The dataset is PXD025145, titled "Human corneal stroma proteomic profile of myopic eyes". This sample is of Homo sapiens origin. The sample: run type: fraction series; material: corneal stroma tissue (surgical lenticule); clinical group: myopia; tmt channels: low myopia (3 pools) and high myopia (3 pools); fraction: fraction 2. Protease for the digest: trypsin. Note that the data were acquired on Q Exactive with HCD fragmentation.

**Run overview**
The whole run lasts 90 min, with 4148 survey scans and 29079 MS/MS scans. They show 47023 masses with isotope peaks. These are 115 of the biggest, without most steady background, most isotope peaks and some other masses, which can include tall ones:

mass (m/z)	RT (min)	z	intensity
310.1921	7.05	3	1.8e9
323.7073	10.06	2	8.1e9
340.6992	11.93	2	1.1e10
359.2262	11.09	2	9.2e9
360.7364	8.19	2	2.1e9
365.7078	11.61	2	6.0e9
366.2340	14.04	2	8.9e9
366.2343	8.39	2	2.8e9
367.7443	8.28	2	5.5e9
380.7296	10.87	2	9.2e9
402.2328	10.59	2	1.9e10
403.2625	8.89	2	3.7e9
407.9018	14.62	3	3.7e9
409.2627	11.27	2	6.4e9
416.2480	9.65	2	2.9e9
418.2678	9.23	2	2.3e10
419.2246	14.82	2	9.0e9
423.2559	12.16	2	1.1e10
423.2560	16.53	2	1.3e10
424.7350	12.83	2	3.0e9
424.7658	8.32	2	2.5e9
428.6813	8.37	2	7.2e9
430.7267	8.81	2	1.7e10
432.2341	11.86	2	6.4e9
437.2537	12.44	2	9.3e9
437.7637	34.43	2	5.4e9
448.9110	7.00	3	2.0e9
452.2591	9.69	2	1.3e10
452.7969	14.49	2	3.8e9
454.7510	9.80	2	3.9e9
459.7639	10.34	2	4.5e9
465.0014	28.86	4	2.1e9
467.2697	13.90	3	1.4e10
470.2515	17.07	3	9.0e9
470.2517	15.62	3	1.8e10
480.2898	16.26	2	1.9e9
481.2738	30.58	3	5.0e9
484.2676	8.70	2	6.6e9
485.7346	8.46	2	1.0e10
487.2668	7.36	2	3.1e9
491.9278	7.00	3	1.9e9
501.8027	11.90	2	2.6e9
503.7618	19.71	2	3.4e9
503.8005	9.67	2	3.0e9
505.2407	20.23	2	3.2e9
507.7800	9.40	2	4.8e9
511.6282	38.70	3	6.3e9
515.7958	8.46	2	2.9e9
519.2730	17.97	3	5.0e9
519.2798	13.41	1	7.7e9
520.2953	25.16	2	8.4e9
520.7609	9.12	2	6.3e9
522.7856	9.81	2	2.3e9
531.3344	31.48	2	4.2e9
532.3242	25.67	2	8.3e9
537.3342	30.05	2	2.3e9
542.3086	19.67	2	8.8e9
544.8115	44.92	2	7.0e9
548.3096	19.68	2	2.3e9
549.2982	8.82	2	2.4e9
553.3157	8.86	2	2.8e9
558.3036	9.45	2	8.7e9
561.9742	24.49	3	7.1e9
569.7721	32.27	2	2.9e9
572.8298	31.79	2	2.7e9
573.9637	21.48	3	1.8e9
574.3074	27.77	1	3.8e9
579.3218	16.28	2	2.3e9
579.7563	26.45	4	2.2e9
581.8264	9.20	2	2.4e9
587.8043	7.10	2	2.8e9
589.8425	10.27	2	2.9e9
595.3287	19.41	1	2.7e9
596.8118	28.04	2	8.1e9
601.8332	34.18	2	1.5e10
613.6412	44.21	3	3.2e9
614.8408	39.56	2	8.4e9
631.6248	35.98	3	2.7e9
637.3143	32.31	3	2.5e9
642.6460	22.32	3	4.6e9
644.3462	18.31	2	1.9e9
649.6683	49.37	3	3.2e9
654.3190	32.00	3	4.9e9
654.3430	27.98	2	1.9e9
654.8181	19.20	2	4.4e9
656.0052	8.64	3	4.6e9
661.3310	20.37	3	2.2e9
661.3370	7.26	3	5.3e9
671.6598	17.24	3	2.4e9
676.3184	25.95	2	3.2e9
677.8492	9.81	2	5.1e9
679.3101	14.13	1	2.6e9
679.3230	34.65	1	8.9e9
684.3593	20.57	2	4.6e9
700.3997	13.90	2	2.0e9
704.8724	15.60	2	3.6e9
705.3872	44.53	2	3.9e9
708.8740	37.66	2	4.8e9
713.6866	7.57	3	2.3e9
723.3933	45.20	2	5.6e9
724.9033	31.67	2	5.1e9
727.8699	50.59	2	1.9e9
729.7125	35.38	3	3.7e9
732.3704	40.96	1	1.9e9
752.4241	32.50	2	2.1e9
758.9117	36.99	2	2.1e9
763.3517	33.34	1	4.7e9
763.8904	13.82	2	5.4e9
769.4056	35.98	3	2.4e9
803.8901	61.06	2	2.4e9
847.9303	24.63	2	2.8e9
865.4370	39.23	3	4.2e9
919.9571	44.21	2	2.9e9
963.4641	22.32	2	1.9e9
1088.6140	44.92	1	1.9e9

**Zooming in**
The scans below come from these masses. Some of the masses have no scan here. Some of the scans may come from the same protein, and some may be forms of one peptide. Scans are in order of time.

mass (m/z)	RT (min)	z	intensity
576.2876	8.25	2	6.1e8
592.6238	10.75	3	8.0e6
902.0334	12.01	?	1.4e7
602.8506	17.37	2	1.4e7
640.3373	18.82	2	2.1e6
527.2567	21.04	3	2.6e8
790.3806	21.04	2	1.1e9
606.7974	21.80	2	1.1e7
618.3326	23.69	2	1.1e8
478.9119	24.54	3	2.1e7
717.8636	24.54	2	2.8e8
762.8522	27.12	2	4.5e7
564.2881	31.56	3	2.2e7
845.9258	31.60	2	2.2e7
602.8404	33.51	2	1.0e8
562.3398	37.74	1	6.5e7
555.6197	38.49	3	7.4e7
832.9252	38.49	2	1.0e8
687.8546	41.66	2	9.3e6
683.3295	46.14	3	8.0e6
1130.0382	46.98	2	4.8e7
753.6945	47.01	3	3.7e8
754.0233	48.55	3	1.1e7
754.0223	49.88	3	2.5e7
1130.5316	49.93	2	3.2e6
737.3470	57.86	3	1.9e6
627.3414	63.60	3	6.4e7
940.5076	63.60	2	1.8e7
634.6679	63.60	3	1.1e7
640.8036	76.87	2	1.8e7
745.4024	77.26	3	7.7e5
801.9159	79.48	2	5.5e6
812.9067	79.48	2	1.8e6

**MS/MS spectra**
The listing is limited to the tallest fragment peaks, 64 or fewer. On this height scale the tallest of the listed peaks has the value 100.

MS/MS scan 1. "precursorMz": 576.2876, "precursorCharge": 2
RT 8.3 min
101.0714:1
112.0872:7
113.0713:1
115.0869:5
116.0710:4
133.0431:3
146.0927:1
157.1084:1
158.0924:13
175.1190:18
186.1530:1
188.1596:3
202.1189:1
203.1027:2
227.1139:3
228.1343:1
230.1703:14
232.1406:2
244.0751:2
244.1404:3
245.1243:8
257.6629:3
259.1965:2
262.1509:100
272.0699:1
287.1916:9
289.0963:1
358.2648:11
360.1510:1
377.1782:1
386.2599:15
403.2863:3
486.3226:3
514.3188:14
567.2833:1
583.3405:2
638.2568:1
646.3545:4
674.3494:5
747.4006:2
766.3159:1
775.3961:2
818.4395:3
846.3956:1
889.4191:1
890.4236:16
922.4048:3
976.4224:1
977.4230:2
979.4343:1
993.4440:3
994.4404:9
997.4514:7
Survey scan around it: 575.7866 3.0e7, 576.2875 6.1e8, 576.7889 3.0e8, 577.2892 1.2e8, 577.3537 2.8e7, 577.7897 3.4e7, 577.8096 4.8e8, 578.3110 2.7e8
Matched peaks: 175.1190 = y1 | 262.1509 = y2 | 377.1782 = y3 | 638.2568 = y5 | 766.3159 = y6 | 287.1916 = b1 | 386.2599 = b2 | 514.3188 = b3 | 674.3494 = b4 | 775.3961 = b5 | 890.4236 = b6 | 157.1084 = y1-H2O | 158.0924 = y1-NH3 | 244.1404 = y2-H2O | 245.1243 = y2-NH3 | 360.1510 = y3-NH3 | 259.1965 = a1 | 358.2648 = a2 | 486.3226 = a3 | 646.3545 = a4 | 747.4006 = a5 | 567.2833 = parent-H2O 2+ | 228.1343 = internal VQ | 289.0963 = internal QC(cam) | 101.0714 = immonium Q | 112.0872 = immonium R-NH3 | 133.0431 = immonium C(cam) | 230.1703 = intact tag
Call: (tmt)-GVQC(cam)TDSR (prob. 99%)

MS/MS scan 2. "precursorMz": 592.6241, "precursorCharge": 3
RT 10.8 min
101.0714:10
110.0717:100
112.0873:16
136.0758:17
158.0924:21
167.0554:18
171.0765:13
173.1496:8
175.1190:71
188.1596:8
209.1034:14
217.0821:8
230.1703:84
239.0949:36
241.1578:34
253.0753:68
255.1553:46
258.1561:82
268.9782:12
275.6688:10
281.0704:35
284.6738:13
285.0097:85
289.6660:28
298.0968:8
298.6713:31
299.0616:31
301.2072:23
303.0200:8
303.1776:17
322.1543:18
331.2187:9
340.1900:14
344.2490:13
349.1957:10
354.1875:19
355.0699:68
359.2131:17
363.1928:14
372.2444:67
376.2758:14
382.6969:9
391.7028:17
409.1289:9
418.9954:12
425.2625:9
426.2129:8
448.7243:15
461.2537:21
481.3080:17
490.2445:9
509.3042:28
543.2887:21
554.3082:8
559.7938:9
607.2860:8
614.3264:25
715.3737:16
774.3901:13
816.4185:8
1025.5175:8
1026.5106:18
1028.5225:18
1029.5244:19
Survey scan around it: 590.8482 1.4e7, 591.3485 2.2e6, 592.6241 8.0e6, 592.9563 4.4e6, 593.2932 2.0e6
Matched peaks: 175.1190 = y1 | 322.1543 = y2 | 607.2860 = y5 | 301.2072 = b1 | 372.2444 = b2 | 509.3042 = b3 | 255.1553 = b3 2+ | 298.6713 = b4 2+ | 363.1928 = b5 2+ | 391.7028 = b6 2+ | 448.7243 = b7 2+ | 158.0924 = y1-NH3 | 258.1561 = y2-CH4SO | 543.2887 = y5-CH4SO | 614.3264 = y6-CH4SO | 715.3737 = y7-CH4SO | 816.4185 = y8-CH4SO | 289.6660 = b4-H2O 2+ | 354.1875 = b5-H2O 2+ | 382.6969 = b6-H2O 2+ | 490.2445 = b8-H2O 2+ | 344.2490 = a2 | 481.3080 = a3 | 110.0717 = immonium H | 112.0873 = immonium R-NH3 | 230.1703 = intact tag
Call: (tmt)-AAHSEGNTTAGLDM(ox)R (prob. 99%)

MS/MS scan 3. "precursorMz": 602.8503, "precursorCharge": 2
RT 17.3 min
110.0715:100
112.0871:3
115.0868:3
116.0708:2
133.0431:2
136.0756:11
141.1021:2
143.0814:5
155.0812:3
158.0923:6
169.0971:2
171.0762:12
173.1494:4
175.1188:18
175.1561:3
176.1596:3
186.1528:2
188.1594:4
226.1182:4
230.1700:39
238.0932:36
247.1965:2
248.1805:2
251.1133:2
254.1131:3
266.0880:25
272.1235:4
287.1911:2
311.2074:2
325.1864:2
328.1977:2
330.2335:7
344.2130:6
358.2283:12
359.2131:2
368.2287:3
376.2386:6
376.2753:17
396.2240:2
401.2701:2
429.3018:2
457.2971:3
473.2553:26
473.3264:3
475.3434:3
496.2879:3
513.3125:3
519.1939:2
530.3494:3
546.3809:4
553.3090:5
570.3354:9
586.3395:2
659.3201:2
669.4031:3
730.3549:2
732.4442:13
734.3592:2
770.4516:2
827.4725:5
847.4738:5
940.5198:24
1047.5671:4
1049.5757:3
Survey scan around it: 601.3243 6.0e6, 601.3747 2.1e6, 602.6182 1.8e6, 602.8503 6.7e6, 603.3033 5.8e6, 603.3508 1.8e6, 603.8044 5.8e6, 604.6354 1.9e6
Matched peaks: 376.2753 = y1 | 475.3434 = y2 | 546.3809 = y3 | 732.4442 = y5 | 359.2131 = b1 | 473.2553 = b2 | 659.3201 = b4 | 730.3549 = b5 | 230.1700 = intact tag
Call: (tmt)-ENDAAVK(tmt) (prob. 70%); alternatively (tmt)-EENGAVK(tmt) (prob. 20%)

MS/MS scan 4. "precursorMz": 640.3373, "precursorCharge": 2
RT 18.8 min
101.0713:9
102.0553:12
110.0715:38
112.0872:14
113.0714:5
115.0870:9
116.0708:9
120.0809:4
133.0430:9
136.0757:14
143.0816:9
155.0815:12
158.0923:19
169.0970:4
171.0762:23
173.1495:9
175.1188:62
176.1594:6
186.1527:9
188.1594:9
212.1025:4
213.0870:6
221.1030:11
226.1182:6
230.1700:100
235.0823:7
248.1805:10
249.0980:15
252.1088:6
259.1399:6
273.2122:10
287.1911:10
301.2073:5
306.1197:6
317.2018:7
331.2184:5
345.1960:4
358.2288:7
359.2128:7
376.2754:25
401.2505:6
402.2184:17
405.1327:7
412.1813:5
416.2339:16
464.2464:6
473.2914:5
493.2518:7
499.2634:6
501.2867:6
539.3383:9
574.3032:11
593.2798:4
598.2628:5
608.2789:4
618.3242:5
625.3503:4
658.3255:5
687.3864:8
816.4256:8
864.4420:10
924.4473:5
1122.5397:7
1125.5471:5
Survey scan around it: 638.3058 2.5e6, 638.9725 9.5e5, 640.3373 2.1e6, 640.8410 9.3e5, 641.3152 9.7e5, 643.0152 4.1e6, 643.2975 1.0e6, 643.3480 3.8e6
Matched peaks: 175.1188 = y1 | 464.2464 = y4 | 864.4420 = y8 | 301.2073 = b1 | 416.2339 = b2 | 574.3032 = b4 | 687.3864 = b5 | 816.4256 = b6 | 158.0923 = y1-NH3 | 259.1399 = y2-NH3 | 273.2122 = a1 | 102.0553 = immonium E | 112.0872 = immonium R-NH3 | 230.1700 = intact tag
Call: (tmt)-ADTGLETSTR (prob. 99%)

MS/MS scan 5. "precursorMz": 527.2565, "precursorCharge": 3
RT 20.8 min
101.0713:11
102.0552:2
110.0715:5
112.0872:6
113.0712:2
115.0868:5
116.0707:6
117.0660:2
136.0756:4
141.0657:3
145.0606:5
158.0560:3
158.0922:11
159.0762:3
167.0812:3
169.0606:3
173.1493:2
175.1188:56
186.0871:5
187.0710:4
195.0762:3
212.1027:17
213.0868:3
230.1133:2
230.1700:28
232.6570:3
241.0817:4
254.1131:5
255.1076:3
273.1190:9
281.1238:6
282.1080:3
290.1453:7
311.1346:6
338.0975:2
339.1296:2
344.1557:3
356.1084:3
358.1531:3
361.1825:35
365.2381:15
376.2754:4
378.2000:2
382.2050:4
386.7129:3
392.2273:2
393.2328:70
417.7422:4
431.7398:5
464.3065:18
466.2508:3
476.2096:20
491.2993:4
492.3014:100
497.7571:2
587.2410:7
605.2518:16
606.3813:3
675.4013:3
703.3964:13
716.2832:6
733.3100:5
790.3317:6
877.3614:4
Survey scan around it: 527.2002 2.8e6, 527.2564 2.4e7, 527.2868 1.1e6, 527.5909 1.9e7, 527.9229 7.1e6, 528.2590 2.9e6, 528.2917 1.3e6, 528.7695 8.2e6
Matched peaks: 175.1188 = y1 | 290.1453 = y2 | 361.1825 = y3 | 476.2096 = y4 | 605.2518 = y5 | 733.3100 = y6 | 790.3317 = y7 | 877.3614 = y8 | 393.2328 = b1 | 492.3014 = b2 | 703.3964 = b4 | 158.0922 = y1-NH3 | 273.1190 = y2-NH3 | 344.1557 = y3-NH3 | 587.2410 = y5-H2O | 716.2832 = y6-NH3 | 358.1531 = y6-H2O 2+ | 365.2381 = a1 | 464.3065 = a2 | 675.4013 = a4 | 117.0660 = internal SG-CO | 145.0606 = internal SG | 159.0762 = internal DA-CO | 186.0871 = internal GQ | 187.0710 = internal DA | 212.1027 = internal PN | 101.0713 = immonium Q | 102.0552 = immonium E | 112.0872 = immonium R-NH3 | 136.0756 = immonium Y | 230.1700 = intact tag
Call: (tmt)-YVPNSGQEDADR (prob. 99%)

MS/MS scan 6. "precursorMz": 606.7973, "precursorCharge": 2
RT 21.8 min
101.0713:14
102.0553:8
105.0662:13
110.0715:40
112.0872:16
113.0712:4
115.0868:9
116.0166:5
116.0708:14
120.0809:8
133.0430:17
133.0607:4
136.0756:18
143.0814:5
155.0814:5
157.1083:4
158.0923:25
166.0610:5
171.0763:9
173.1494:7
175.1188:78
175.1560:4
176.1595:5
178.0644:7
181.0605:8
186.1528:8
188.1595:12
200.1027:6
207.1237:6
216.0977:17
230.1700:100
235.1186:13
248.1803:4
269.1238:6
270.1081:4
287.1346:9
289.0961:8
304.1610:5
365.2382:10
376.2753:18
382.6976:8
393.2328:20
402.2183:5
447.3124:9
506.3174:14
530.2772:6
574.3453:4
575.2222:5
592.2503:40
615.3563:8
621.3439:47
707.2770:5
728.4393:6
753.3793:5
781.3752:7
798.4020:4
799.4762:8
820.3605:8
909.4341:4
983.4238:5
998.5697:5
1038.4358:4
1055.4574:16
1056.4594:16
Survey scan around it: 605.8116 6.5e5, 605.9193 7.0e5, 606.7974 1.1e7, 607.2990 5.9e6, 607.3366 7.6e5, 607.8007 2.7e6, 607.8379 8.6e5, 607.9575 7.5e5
Matched peaks: 175.1188 = y1 | 304.1610 = y2 | 592.2503 = y4 | 707.2770 = y5 | 820.3605 = y6 | 393.2328 = b1 | 506.3174 = b2 | 621.3439 = b3 | 781.3752 = b4 | 909.4341 = b5 | 157.1083 = y1-H2O | 158.0923 = y1-NH3 | 287.1346 = y2-NH3 | 575.2222 = y4-NH3 | 365.2382 = a1 | 753.3793 = a4 | 101.0713 = immonium Q | 102.0553 = immonium E | 112.0872 = immonium R-NH3 | 133.0430 = immonium C(cam) | 136.0756 = immonium Y | 230.1700 = intact tag
Call: (tmt)-YLDC(cam)QER (prob. 99%)

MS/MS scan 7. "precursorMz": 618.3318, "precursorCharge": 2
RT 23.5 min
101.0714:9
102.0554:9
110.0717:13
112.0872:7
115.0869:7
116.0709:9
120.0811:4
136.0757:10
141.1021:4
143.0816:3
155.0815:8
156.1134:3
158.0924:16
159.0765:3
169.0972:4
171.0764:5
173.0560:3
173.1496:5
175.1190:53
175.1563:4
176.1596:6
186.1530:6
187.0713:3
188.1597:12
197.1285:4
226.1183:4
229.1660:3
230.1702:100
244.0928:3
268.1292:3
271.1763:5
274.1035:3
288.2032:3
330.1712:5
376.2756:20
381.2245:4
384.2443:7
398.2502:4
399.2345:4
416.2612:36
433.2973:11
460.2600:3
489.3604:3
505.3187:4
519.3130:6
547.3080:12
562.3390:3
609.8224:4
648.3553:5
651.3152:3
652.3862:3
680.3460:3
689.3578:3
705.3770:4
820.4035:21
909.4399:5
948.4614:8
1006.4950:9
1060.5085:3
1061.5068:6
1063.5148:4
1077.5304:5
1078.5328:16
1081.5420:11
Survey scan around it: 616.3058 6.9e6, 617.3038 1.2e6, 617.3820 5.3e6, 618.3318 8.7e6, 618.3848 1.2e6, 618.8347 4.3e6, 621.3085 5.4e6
Matched peaks: 175.1190 = y1 | 288.2032 = y2 | 416.2612 = y3 | 689.3578 = y6 | 909.4399 = y8 | 384.2443 = b2 | 547.3080 = b3 | 648.3553 = b4 | 705.3770 = b5 | 820.4035 = b6 | 948.4614 = b7 | 158.0924 = y1-NH3 | 271.1763 = y2-NH3 | 398.2502 = y3-H2O | 399.2345 = y3-NH3 | 519.3130 = a3 | 609.8224 = parent-NH3 2+ | 274.1035 = internal TGD | 101.0714 = immonium Q | 112.0872 = immonium R-NH3 | 136.0757 = immonium Y | 230.1702 = intact tag
Call: (tmt)-PGYTGDQIR (prob. 99%)

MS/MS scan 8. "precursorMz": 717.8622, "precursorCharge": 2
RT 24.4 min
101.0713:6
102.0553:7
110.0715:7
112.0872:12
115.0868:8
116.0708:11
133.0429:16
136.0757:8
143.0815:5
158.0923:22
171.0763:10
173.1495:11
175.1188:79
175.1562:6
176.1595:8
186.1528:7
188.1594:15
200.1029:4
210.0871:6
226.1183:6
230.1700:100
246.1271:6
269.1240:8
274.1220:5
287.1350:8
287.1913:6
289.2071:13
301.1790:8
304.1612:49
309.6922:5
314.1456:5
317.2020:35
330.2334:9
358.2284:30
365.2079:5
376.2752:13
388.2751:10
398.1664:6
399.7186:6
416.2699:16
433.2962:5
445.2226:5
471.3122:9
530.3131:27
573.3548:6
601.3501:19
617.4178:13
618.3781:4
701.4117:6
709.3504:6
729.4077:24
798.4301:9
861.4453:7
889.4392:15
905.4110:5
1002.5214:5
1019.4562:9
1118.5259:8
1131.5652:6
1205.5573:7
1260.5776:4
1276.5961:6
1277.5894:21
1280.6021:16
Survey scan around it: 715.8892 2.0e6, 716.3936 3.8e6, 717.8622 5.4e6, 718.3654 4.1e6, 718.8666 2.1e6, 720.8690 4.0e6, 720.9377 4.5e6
Matched peaks: 175.1188 = y1 | 304.1612 = y2 | 905.4110 = y7 | 1019.4562 = y8 | 1118.5259 = y9 | 317.2020 = b1 | 416.2699 = b2 | 530.3131 = b3 | 601.3501 = b4 | 729.4077 = b5 | 889.4392 = b6 | 1002.5214 = b7 | 1131.5652 = b8 | 158.0923 = y1-NH3 | 287.1350 = y2-NH3 | 289.2071 = a1 | 388.2751 = a2 | 573.3548 = a4 | 701.4117 = a5 | 861.4453 = a6 | 709.3504 = parent-NH3 2+ | 200.1029 = internal AQ | 246.1271 = internal C(cam)I-CO | 274.1220 = internal C(cam)I | 314.1456 = internal NAQ | 101.0713 = immonium Q | 102.0553 = immonium E | 112.0872 = immonium R-NH3 | 133.0429 = immonium C(cam) | 230.1700 = intact tag
Call: (tmt)-SVNAQC(cam)IEER (prob. 99%)

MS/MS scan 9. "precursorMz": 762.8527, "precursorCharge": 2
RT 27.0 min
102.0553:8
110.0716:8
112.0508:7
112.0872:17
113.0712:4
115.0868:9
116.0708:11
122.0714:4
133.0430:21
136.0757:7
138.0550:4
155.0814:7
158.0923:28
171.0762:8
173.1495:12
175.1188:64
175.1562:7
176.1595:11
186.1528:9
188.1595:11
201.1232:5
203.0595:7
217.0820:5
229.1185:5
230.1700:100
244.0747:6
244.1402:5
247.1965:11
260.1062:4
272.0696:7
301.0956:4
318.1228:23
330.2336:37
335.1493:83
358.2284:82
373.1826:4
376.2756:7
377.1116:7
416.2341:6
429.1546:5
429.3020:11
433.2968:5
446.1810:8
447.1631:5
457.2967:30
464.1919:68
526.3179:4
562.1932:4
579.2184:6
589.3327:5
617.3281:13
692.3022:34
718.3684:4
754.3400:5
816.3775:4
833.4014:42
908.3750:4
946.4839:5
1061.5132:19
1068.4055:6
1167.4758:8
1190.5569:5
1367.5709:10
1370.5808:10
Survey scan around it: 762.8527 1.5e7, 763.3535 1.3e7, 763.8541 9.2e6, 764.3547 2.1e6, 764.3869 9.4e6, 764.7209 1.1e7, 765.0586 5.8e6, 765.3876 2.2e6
Matched peaks: 175.1188 = y1 | 335.1493 = y2 | 464.1919 = y3 | 579.2184 = y4 | 692.3022 = y5 | 908.3750 = y7 | 1068.4055 = y8 | 1167.4758 = y9 | 358.2284 = b1 | 457.2967 = b2 | 617.3281 = b3 | 718.3684 = b4 | 833.4014 = b5 | 946.4839 = b6 | 1061.5132 = b7 | 1190.5569 = b8 | 158.0923 = y1-NH3 | 318.1228 = y2-NH3 | 446.1810 = y3-H2O | 447.1631 = y3-NH3 | 562.1932 = y4-NH3 | 816.3775 = b5-NH3 | 330.2336 = a1 | 429.3020 = a2 | 589.3327 = a3 | 754.3400 = parent-NH3 2+ | 201.1232 = internal DI-CO | 217.0820 = internal TD | 229.1185 = internal DI | 260.1062 = internal VC(cam) | 377.1116 = internal C(cam)TD | 102.0553 = immonium E | 112.0872 = immonium R-NH3 | 133.0430 = immonium C(cam) | 230.1700 = intact tag
Call: (tmt)-QVC(cam)TDIDEC(cam)R (prob. 99%)

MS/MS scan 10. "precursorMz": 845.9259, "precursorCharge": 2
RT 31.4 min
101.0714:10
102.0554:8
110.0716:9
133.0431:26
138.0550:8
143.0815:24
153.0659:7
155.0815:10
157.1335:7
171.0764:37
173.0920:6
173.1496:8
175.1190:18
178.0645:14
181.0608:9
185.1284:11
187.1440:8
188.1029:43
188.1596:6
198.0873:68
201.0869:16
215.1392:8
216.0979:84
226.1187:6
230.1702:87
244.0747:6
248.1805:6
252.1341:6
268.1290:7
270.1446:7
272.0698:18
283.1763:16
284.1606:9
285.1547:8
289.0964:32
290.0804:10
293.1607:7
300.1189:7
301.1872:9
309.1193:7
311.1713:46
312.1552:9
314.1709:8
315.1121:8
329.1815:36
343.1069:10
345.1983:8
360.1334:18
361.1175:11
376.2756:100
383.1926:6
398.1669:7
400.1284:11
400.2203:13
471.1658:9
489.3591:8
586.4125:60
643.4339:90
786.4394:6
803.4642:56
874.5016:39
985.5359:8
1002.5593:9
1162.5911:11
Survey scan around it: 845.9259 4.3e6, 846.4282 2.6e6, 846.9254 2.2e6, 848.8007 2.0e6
Matched peaks: 376.2756 = y1 | 489.3591 = y2 | 586.4125 = y3 | 643.4339 = y4 | 803.4642 = y5 | 874.5016 = y6 | 1002.5593 = y7 | 1162.5911 = y8 | 216.0979 = b2 | 329.1815 = b3 | 400.2203 = b4 | 786.4394 = y5-NH3 | 985.5359 = y7-NH3 | 198.0873 = b2-H2O | 311.1713 = b3-H2O | 312.1552 = b3-NH3 | 383.1926 = b4-NH3 | 188.1029 = a2 | 301.1872 = a3 | 155.0815 = internal GP | 157.1335 = internal IA-CO | 173.0920 = internal AE-CO | 185.1284 = internal IA | 187.1440 = internal TI-CO | 201.0869 = internal AE | 215.1392 = internal TI | 272.0698 = internal EC(cam)-H2O | 289.0964 = internal C(cam)Q | 290.0804 = internal EC(cam) | 314.1709 = internal IAE | 315.1121 = internal C(cam)GP | 343.1069 = internal AEC(cam)-H2O | 360.1334 = internal C(cam)QA | 361.1175 = internal AEC(cam) | 101.0714 = immonium Q | 102.0554 = immonium E | 133.0431 = immonium C(cam) | 230.1702 = intact tag
Call: NTIAEC(cam)QAC(cam)GPLK(tmt) (prob. 99%)

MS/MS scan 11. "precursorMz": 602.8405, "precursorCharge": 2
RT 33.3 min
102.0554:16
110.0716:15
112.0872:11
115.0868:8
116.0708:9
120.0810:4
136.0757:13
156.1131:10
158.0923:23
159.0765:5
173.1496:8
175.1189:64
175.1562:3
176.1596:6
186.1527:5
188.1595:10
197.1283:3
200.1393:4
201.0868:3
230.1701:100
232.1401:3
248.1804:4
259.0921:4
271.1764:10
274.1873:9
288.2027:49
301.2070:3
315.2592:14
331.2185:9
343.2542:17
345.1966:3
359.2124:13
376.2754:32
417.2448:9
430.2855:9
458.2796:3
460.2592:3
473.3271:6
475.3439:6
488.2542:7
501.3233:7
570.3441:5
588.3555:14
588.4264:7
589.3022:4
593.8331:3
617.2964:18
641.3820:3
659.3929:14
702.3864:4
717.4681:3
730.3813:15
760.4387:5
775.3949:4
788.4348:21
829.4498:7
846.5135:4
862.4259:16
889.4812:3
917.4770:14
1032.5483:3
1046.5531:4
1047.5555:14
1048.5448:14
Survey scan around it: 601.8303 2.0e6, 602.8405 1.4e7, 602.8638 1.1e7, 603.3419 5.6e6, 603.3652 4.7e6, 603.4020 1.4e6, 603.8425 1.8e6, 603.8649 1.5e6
Matched peaks: 175.1189 = y1 | 288.2027 = y2 | 417.2448 = y3 | 775.3949 = y7 | 862.4259 = y8 | 343.2542 = b1 | 430.2855 = b2 | 501.3233 = b3 | 588.3555 = b4 | 659.3929 = b5 | 788.4348 = b6 | 917.4770 = b7 | 158.0923 = y1-NH3 | 271.1764 = y2-NH3 | 570.3441 = b4-H2O | 641.3820 = b5-H2O | 315.2592 = a1 | 473.3271 = a3 | 760.4387 = a6 | 889.4812 = a7 | 593.8331 = parent-H2O 2+ | 159.0765 = internal SA | 201.0868 = internal AE | 259.0921 = internal EE | 102.0554 = immonium E | 112.0872 = immonium R-NH3 | 230.1701 = intact tag
Call: (tmt)-ISASAEELR (prob. 99%)

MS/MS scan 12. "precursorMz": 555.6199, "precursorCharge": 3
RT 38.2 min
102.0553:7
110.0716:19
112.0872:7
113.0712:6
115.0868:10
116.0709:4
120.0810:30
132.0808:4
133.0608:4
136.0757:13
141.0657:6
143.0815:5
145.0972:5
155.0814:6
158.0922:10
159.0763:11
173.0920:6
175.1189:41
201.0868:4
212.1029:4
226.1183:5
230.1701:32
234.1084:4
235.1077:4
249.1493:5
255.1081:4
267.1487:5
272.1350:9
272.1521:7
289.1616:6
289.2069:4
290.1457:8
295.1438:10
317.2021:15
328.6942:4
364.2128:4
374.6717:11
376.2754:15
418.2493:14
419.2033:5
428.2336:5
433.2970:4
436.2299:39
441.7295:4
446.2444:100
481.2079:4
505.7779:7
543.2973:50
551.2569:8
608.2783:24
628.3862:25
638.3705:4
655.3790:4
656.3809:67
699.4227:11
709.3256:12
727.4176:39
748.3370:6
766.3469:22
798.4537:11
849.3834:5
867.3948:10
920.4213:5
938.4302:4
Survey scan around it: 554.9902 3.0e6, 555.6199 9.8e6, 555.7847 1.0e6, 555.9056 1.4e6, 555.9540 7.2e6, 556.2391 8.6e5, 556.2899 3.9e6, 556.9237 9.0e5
Matched peaks: 175.1189 = y1 | 289.1616 = y2 | 436.2299 = y3 | 551.2569 = y4 | 608.2783 = y5 | 709.3256 = y6 | 766.3469 = y7 | 867.3948 = y8 | 938.4302 = y9 | 317.2021 = b1 | 446.2444 = b2 | 543.2973 = b3 | 656.3809 = b4 | 727.4176 = b5 | 798.4537 = b6 | 158.0922 = y1-NH3 | 272.1350 = y2-NH3 | 419.2033 = y3-NH3 | 748.3370 = y7-H2O | 374.6717 = y7-H2O 2+ | 849.3834 = y8-H2O | 920.4213 = y9-H2O | 428.2336 = b2-H2O | 638.3705 = b4-H2O | 289.2069 = a1 | 418.2493 = a2 | 628.3862 = a4 | 699.4227 = a5 | 115.0868 = internal AA-CO | 141.0657 = internal TG-H2O | 143.0815 = internal AA | 145.0972 = internal AT-CO | 155.0814 = internal AT-H2O | 159.0763 = internal TG | 173.0920 = internal AT | 102.0553 = immonium E | 112.0872 = immonium R-NH3 | 120.0810 = immonium F | 230.1701 = intact tag
Call: (tmt)-SEPLAATGTGDFNR (prob. 99%)

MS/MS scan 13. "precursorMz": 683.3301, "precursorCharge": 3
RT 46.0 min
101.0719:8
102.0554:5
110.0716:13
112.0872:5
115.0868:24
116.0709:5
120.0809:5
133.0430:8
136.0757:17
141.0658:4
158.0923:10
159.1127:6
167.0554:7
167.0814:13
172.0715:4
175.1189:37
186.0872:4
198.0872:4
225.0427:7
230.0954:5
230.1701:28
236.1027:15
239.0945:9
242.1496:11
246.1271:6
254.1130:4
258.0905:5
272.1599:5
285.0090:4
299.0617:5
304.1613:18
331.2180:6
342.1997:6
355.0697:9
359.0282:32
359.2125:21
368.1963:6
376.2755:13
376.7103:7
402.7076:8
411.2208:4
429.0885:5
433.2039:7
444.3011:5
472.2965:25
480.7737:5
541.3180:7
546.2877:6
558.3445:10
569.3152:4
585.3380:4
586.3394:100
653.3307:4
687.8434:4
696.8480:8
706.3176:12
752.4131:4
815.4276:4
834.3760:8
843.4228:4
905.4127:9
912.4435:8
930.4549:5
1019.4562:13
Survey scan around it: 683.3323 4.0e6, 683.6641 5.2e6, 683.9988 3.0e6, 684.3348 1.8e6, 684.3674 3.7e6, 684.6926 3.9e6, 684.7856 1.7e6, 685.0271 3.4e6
Compared with scan 8, this peptide measures about 613.26 Da heavier. Recurring here: that scan's y1, y2, y7 and y8. Shifted by that mass: that scan's b1 to 930.4549 (b6 here).
Matched peaks: 175.1189 = y1 | 304.1613 = y2 | 433.2039 = y3 | 546.2877 = y4 | 706.3176 = y5 | 834.3760 = y6 | 905.4127 = y7 | 1019.4562 = y8 | 359.2125 = b1 | 472.2965 = b2 | 586.3394 = b3 | 843.4228 = b5 | 930.4549 = b6 | 158.0923 = y1-NH3 | 569.3152 = b3-NH3 | 912.4435 = b6-H2O | 331.2180 = a1 | 444.3011 = a2 | 558.3445 = a3 | 815.4276 = a5 | 186.0872 = internal NA | 230.0954 = internal PC(cam)-CO | 258.0905 = internal PC(cam) | 101.0719 = immonium Q | 102.0554 = immonium E | 112.0872 = immonium R-NH3 | 133.0430 = immonium C(cam) | 230.1701 = intact tag
Call: (tmt)-ELNPC(cam)SVNAQC(cam)IEER (prob. 99%)

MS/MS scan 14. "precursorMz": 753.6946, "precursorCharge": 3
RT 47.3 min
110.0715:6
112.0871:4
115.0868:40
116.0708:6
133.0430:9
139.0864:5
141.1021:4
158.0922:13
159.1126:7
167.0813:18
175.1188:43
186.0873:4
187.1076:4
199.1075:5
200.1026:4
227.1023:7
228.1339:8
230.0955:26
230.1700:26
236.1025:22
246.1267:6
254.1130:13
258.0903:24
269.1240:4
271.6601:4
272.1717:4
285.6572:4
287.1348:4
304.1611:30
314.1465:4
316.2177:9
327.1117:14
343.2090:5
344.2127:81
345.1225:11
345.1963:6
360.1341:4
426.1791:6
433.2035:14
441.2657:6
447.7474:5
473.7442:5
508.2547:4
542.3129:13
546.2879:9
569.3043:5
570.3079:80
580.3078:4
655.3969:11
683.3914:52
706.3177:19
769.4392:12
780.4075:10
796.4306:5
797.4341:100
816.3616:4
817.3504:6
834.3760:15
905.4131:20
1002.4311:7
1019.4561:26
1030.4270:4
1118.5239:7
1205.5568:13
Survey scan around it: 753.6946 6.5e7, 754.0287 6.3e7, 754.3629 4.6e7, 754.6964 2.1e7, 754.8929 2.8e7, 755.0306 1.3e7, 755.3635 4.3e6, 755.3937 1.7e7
Compared with scan 13, this peptide measures about 211.09 Da heavier. The peaks in common include scan 13's y1, y2, y3, y4, y5, y6, y7 and y8. Moved by the same mass: scan 13's b1 to 570.3079 (b3 here), b2 to 683.3914 (b4 here), b3 to 797.4341 (b5 here).
Matched peaks: 175.1188 = y1 | 304.1611 = y2 | 433.2035 = y3 | 546.2879 = y4 | 706.3177 = y5 | 834.3760 = y6 | 905.4131 = y7 | 1019.4561 = y8 | 1118.5239 = y9 | 1205.5568 = y10 | 344.2127 = b1 | 441.2657 = b2 | 570.3079 = b3 | 683.3914 = b4 | 797.4341 = b5 | 158.0922 = y1-NH3 | 287.1348 = y2-NH3 | 816.3616 = y6-H2O | 817.3504 = y6-NH3 | 1002.4311 = y8-NH3 | 780.4075 = b5-NH3 | 316.2177 = a1 | 542.3129 = a3 | 655.3969 = a4 | 769.4392 = a5 | 159.1126 = internal SV-CO | 186.0873 = internal NA | 187.1076 = internal SV | 199.1075 = internal PE-CO | 200.1026 = internal AQ | 227.1023 = internal PE | 228.1339 = internal LN | 230.0955 = internal PC(cam)-CO | 258.0903 = internal PC(cam) | 314.1465 = internal NAQ | 327.1117 = internal PC(cam)S-H2O | 345.1225 = internal PC(cam)S | 360.1341 = internal AQC(cam) | 112.0871 = immonium R-NH3 | 133.0430 = immonium C(cam) | 230.1700 = intact tag
Call: (tmt)-NPELNPC(cam)SVNAQC(cam)IEER (prob. 99%)

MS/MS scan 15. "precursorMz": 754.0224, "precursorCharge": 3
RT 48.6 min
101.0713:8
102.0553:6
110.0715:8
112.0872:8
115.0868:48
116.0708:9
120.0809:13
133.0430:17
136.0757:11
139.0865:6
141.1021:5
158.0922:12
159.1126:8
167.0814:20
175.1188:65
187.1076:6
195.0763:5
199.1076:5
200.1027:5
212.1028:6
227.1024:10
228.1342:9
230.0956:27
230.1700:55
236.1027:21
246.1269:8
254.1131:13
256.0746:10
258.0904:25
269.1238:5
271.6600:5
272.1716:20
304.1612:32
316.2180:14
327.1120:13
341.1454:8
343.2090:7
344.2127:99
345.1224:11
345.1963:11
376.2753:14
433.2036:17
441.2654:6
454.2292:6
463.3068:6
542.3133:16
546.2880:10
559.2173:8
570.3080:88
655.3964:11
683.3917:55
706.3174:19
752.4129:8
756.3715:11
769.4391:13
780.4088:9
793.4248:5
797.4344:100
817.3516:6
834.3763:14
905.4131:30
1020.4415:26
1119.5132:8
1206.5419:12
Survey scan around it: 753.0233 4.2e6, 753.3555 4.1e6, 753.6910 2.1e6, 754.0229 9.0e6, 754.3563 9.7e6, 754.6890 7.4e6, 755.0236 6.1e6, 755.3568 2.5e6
Compared with scan 14, this peptide measures about 0.98 Da heavier. Shared peaks include that scan's b5, y1, y2, y3, y4, y5, y6 and y7. Moved by the same mass: scan 14's y8 to 1020.4415, y9 to 1119.5132, y10 to 1206.5419.
Matched peaks: 175.1188 = y1 | 304.1612 = y2 | 433.2036 = y3 | 546.2880 = y4 | 706.3174 = y5 | 834.3763 = y6 | 905.4131 = y7 | 1020.4415 = y8 | 1119.5132 = y9 | 1206.5419 = y10 | 344.2127 = b1 | 441.2654 = b2 | 570.3080 = b3 | 683.3917 = b4 | 797.4344 = b5 | 158.0922 = y1-NH3 | 817.3516 = y6-NH3 | 780.4088 = b5-NH3 | 316.2180 = a1 | 542.3133 = a3 | 655.3964 = a4 | 769.4391 = a5 | 159.1126 = internal SV-CO | 187.1076 = internal SV | 199.1076 = internal PE-CO | 200.1027 = internal AQ | 212.1028 = internal NP | 227.1024 = internal PE | 228.1342 = internal LN | 230.0956 = internal PC(cam)-CO | 258.0904 = internal PC(cam) | 327.1120 = internal PC(cam)S-H2O | 345.1224 = internal PC(cam)S | 454.2292 = internal PELN | 559.2173 = internal PC(cam)SVN(deam) | 101.0713 = immonium Q | 102.0553 = immonium E | 112.0872 = immonium R-NH3 | 133.0430 = immonium C(cam) | 230.1700 = intact tag
Call: (tmt)-NPELNPC(cam)SVN(deam)AQC(cam)IEER (prob. 99%)

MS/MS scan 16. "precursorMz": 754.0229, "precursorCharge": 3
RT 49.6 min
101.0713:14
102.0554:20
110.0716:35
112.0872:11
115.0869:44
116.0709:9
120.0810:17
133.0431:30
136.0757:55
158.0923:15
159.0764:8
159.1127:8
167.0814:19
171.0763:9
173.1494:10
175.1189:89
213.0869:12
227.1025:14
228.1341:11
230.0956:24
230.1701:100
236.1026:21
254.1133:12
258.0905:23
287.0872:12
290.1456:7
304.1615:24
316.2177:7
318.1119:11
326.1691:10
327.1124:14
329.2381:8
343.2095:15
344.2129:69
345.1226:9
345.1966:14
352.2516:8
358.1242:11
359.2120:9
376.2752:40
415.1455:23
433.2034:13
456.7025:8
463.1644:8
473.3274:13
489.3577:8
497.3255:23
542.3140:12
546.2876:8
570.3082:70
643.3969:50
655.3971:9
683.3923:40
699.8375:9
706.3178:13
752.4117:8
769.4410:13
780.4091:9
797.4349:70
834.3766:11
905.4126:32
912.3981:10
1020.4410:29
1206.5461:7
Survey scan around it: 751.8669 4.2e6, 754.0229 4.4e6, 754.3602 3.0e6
The same precursor as scan 15. The peaks in common include scan 15's y2, y3, y4, y5, y6, y7, y8 and y10.
Matched peaks: 175.1189 = y1 | 304.1615 = y2 | 433.2034 = y3 | 546.2876 = y4 | 706.3178 = y5 | 834.3766 = y6 | 905.4126 = y7 | 1020.4410 = y8 | 1206.5461 = y10 | 344.2129 = b1 | 570.3082 = b3 | 683.3923 = b4 | 797.4349 = b5 | 158.0923 = y1-NH3 | 780.4091 = b5-NH3 | 316.2177 = a1 | 542.3140 = a3 | 655.3971 = a4 | 769.4410 = a5 | 327.1124 = internal PC(cam)S-H2O | 345.1226 = internal PC(cam)S | 101.0713 = immonium Q | 102.0554 = immonium E | 112.0872 = immonium R-NH3 | 133.0431 = immonium C(cam) | 230.1701 = intact tag
Call: (tmt)-NPELNPC(cam)SVN(deam)AQC(cam)IEER (prob. 99%)

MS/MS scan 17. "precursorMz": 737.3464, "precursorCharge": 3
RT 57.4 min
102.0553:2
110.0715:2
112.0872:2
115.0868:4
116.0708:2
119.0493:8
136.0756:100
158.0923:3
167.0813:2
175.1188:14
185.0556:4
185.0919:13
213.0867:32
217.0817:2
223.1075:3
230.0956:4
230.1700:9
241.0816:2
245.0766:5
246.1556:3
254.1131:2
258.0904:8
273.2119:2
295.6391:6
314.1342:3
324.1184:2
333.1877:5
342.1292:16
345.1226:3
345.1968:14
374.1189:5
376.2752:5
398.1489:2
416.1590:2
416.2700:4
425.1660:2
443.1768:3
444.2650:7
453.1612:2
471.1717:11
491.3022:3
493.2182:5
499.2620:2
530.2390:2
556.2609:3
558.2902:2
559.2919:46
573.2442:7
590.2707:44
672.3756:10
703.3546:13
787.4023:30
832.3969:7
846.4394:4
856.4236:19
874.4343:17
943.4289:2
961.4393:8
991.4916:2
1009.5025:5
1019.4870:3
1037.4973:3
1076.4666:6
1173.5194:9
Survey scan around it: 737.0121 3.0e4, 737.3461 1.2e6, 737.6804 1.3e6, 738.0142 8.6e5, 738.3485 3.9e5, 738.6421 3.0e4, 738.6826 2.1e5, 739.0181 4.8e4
Matched peaks: 175.1188 = y1 | 246.1556 = y2 | 333.1877 = y3 | 493.2182 = y4 | 590.2707 = y5 | 295.6391 = y5 2+ | 703.3546 = y6 | 832.3969 = y7 | 961.4393 = y8 | 1076.4666 = y9 | 1173.5194 = y10 | 345.1968 = b1 | 444.2650 = b2 | 559.2919 = b3 | 672.3756 = b4 | 787.4023 = b5 | 874.4343 = b6 | 1037.4973 = b7 | 158.0923 = y1-NH3 | 573.2442 = y5-NH3 | 943.4289 = y8-H2O | 856.4236 = b6-H2O | 1019.4870 = b7-H2O | 416.2700 = a2 | 846.4394 = a6 | 1009.5025 = a7 | 185.0919 = internal PD-CO | 213.0867 = internal PD | 217.0817 = internal DE-CO | 230.0956 = internal PC(cam)-CO | 245.0766 = internal DE | 258.0904 = internal PC(cam) | 324.1184 = internal PDE-H2O | 342.1292 = internal PDE | 345.1226 = internal PC(cam)S | 374.1189 = internal DEE | 416.1590 = internal PC(cam)SA | 471.1717 = internal PDEE | 102.0553 = immonium E | 112.0872 = immonium R-NH3 | 136.0756 = immonium Y | 230.1700 = intact tag
Call: (tmt)-DVDIDSYPDEELPC(cam)SAR (prob. 90%)

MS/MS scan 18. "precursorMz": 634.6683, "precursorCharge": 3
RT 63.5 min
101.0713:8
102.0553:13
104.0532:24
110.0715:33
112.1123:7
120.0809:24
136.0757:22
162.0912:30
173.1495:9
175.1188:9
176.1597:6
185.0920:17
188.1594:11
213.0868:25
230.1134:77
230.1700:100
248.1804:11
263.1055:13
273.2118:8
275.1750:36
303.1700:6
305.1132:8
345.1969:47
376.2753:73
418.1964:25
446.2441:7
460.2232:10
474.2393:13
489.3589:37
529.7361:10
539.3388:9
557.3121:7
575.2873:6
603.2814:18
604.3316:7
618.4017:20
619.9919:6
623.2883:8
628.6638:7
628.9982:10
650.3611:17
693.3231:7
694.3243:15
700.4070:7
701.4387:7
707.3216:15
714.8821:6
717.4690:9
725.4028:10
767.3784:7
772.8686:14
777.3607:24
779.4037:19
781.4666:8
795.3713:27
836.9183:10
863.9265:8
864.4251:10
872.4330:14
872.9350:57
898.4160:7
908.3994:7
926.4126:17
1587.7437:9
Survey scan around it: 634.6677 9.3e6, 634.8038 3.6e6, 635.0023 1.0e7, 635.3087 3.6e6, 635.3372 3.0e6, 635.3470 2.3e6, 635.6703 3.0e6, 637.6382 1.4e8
Matched peaks: nothing assigned
Call: unknown

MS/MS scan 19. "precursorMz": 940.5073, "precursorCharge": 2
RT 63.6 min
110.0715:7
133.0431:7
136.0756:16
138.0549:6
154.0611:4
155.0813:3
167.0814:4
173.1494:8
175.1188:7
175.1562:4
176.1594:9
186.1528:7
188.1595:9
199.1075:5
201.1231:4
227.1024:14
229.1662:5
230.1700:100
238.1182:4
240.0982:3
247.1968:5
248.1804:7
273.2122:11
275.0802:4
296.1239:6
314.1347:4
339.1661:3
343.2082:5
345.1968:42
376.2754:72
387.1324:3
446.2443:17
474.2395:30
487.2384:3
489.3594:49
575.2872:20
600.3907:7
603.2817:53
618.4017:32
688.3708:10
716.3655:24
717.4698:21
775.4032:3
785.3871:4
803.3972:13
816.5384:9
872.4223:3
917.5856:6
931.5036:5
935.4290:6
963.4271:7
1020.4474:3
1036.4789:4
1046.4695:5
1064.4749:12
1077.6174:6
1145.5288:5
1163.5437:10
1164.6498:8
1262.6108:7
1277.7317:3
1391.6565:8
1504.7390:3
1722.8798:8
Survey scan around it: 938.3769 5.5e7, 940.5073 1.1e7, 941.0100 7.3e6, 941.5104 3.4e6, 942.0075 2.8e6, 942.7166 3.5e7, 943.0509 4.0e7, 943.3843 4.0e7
Matched peaks: 376.2754 = y1 | 489.3594 = y2 | 618.4017 = y3 | 717.4698 = y4 | 816.5384 = y5 | 917.5856 = y6 | 1077.6174 = y7 | 1164.6498 = y8 | 1277.7317 = y9 | 345.1968 = b1 | 474.2395 = b2 | 603.2817 = b3 | 716.3655 = b4 | 803.3972 = b5 | 963.4271 = b6 | 1064.4749 = b7 | 1163.5437 = b8 | 1262.6108 = b9 | 1391.6565 = b10 | 1504.7390 = b11 | 600.3907 = y3-H2O | 785.3871 = b5-H2O | 1046.4695 = b7-H2O | 1145.5288 = b8-H2O | 446.2443 = a2 | 575.2872 = a3 | 688.3708 = a4 | 775.4032 = a5 | 935.4290 = a6 | 1036.4789 = a7 | 931.5036 = parent-H2O 2+ | 201.1231 = internal LS | 133.0431 = immonium C(cam) | 230.1700 = intact tag
Call: (tmt)-DEELSC(cam)TVVELK(tmt) (prob. 99%)

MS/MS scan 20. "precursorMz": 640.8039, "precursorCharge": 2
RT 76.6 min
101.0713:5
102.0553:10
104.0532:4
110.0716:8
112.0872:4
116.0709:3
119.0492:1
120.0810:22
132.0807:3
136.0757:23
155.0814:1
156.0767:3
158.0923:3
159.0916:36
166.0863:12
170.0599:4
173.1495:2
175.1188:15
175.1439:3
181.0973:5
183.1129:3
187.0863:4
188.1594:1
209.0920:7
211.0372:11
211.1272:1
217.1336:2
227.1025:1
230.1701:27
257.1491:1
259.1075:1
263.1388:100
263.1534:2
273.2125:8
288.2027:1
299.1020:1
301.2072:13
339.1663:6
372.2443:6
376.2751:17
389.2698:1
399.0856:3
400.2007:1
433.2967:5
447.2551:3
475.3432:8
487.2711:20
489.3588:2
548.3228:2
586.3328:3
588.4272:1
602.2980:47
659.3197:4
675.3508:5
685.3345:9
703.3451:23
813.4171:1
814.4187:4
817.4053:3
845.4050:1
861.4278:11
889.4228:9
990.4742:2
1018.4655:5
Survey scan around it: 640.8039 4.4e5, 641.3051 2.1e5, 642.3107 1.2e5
Matched peaks: 166.0863 = y1 | 263.1388 = y2 | 301.2072 = b1 | 372.2443 = b2 | 487.2711 = b3 | 602.2980 = b4 | 703.3451 = b5 | 889.4228 = b6 | 1018.4655 = b7 | 685.3345 = b5-H2O | 273.2125 = a1 | 675.3508 = a5 | 861.4278 = a6 | 990.4742 = a7 | 209.0920 = internal EP-H2O | 227.1025 = internal EP | 102.0553 = immonium E | 120.0810 = immonium F | 159.0916 = immonium W | 230.1701 = intact tag
Call: (tmt)-AADDTWEPF (prob. 99%)

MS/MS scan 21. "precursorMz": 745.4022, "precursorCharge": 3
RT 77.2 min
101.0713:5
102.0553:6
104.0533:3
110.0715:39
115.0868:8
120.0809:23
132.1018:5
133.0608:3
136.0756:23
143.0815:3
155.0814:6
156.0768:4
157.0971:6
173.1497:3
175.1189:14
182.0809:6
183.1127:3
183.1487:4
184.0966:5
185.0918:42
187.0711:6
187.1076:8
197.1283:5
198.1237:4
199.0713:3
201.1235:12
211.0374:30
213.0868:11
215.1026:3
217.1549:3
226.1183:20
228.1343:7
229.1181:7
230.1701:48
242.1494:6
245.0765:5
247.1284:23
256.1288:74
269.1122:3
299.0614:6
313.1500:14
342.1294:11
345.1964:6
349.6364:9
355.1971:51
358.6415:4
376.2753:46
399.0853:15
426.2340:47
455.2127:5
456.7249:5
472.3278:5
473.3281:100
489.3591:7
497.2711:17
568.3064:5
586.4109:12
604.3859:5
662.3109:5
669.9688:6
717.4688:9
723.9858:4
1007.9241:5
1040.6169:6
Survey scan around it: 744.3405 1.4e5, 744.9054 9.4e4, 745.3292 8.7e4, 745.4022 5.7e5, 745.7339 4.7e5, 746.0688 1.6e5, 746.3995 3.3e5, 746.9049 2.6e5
Matched peaks: 376.2753 = y1 | 473.3281 = y2 | 586.4109 = y3 | 1040.6169 = y7 | 185.0918 = b2 | 256.1288 = b3 | 355.1971 = b4 | 426.2340 = b5 | 497.2711 = b6 | 568.3064 = b7 | 157.0971 = a2 | 228.1343 = a3 | 115.0868 = internal AA-CO | 143.0815 = internal AA | 187.0711 = internal GE | 198.1237 = internal PQ-CO | 213.0868 = internal PD | 226.1183 = internal PQ | 242.1494 = internal AAV | 245.0765 = internal DE | 313.1500 = internal PQS | 342.1294 = internal PDE | 455.2127 = internal PDEL | 101.0713 = immonium Q | 102.0553 = immonium E | 230.1701 = intact tag
Call: (ac)-AAAVAAAGAGEPQSPDELLPK(tmt) (prob. 99%)

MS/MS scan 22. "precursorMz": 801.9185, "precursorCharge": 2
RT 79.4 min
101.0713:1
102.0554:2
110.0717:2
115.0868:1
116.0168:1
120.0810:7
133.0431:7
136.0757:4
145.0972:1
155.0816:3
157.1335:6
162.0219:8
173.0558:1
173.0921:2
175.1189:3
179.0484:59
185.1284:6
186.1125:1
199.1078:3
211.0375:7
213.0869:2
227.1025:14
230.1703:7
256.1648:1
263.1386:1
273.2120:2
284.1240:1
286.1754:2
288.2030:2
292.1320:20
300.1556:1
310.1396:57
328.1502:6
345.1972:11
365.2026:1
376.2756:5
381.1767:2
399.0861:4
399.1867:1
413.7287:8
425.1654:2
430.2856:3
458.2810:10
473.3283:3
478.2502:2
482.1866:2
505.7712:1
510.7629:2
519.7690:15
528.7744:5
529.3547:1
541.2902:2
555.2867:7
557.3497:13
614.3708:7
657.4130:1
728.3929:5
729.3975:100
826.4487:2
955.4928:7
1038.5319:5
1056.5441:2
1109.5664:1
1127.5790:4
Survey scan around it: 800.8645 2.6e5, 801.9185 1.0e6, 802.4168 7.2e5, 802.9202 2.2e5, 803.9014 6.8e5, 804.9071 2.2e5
Matched peaks: 179.0484 = y1 | 292.1320 = y2 | 345.1972 = b1 | 458.2810 = b2 | 557.3497 = b3 | 614.3708 = b4 | 729.3975 = b5 | 826.4487 = b6 | 955.4928 = b7 | 1056.5441 = b8 | 1127.5790 = b9 | 1038.5319 = b8-H2O | 1109.5664 = b9-H2O | 430.2856 = a2 | 529.3547 = a3 | 145.0972 = internal TA-CO | 155.0816 = internal TA-H2O | 157.1335 = internal AL-CO | 173.0558 = internal GD | 173.0921 = internal TA | 185.1284 = internal AL | 199.1078 = internal PE-CO | 213.0869 = internal DP | 227.1025 = internal PE | 256.1648 = internal ALA | 286.1754 = internal TAL | 310.1396 = internal PET-H2O | 328.1502 = internal PET | 399.1867 = internal PETA | 102.0554 = immonium E | 133.0431 = immonium C(cam) | 230.1703 = intact tag
Call: (tmt)-DIVGDPETALALC(cam) (prob. 99%)

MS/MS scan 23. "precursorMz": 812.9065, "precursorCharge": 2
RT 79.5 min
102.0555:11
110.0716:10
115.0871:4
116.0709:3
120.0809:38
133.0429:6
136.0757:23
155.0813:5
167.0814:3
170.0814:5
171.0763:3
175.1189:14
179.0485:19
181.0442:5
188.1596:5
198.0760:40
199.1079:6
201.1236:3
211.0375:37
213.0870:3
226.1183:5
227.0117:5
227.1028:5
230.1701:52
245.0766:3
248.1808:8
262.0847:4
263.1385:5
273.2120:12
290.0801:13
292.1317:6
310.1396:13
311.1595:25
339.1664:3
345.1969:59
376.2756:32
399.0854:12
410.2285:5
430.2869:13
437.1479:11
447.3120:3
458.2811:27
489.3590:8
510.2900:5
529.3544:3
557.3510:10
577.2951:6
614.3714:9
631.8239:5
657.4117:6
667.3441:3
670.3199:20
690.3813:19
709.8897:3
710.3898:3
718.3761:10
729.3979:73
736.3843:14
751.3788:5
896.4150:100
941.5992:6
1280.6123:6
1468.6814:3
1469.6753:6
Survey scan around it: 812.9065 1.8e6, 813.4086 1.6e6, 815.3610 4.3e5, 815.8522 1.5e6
Relative to scan 22, this peptide measures about 21.98 Da heavier. The peaks in common include scan 22's b1, b2, b3, b4, b5, y1 and y2.
Matched peaks: 179.0485 = y1 | 292.1317 = y2 | 896.4150 = y8 | 1280.6123 = y12 | 345.1969 = b1 | 458.2811 = b2 | 557.3510 = b3 | 614.3714 = b4 | 729.3979 = b5 | 430.2869 = a2 | 529.3544 = a3 | 133.0429 = immonium C(cam) | 230.1701 = intact tag
Call: (tmt)-DIVGDPETALALC(cam) + a sodium ion in place of a proton (+21.982 Da) (site open) (prob. 90%)

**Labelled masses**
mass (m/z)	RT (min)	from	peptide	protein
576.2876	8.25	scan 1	(tmt)-GVQC(cam)TDSR	THBS4
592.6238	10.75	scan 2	(tmt)-AAHSEGNTTAGLDM(ox)R	CCT2
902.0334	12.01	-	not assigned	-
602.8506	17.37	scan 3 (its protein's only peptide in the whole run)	(tmt)-ENDAAVK(tmt) (uncertain)	SPATA17, if the peptide is right (rests on one peptide)
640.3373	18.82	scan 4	(tmt)-ADTGLETSTR	MRE11
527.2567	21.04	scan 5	(tmt)-YVPNSGQEDADR	THBS4
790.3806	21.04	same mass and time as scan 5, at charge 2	(tmt)-YVPNSGQEDADR	THBS4
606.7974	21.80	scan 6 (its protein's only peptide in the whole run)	(tmt)-YLDC(cam)QER	LRRC17 (rests on one peptide)
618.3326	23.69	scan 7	(tmt)-PGYTGDQIR	THBS4
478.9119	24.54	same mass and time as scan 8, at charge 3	(tmt)-SVNAQC(cam)IEER	THBS4
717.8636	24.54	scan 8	(tmt)-SVNAQC(cam)IEER	THBS4
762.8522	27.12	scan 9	(tmt)-QVC(cam)TDIDEC(cam)R	THBS4
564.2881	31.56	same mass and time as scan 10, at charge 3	NTIAEC(cam)QAC(cam)GPLK(tmt)	THBS4
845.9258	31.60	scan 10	NTIAEC(cam)QAC(cam)GPLK(tmt)	THBS4
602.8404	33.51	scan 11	(tmt)-ISASAEELR	APOA4
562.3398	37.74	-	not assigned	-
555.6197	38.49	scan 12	(tmt)-SEPLAATGTGDFNR	THBS4
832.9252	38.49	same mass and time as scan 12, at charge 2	(tmt)-SEPLAATGTGDFNR	THBS4
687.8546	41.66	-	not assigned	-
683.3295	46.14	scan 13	(tmt)-ELNPC(cam)SVNAQC(cam)IEER	THBS4
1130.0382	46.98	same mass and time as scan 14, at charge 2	(tmt)-NPELNPC(cam)SVNAQC(cam)IEER	THBS4
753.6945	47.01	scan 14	(tmt)-NPELNPC(cam)SVNAQC(cam)IEER	THBS4
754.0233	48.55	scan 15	(tmt)-NPELNPC(cam)SVN(deam)AQC(cam)IEER	THBS4
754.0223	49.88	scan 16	(tmt)-NPELNPC(cam)SVN(deam)AQC(cam)IEER	THBS4
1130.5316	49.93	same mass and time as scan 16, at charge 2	(tmt)-NPELNPC(cam)SVN(deam)AQC(cam)IEER	THBS4
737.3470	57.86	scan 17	(tmt)-DVDIDSYPDEELPC(cam)SAR	THBS4
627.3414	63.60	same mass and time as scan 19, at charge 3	(tmt)-DEELSC(cam)TVVELK(tmt)	SERPINA3
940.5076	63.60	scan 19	(tmt)-DEELSC(cam)TVVELK(tmt)	SERPINA3
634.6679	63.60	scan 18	not assigned	-
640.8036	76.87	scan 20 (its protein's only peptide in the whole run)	(tmt)-AADDTWEPF	TTR (rests on one peptide)
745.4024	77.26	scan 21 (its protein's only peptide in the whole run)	(ac)-AAAVAAAGAGEPQSPDELLPK(tmt)	TOMM22 (rests on one peptide)
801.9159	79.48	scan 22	(tmt)-DIVGDPETALALC(cam)	COL6A2
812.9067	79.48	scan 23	(tmt)-DIVGDPETALALC(cam) + a sodium ion in place of a proton (+21.982 Da) (site open)	COL6A2

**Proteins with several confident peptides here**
- Scans 1, 5, 7, 8, 9, 10, 12, 13, 14, 15, 16 and 17: 10 peptides of Thrombospondin-4 (THBS4, P35443). These scans cover residues 208-221, 253-265, 298-305, 375-384, 408-416, 426-442, 464-480 and 489-500 of its 961 residues.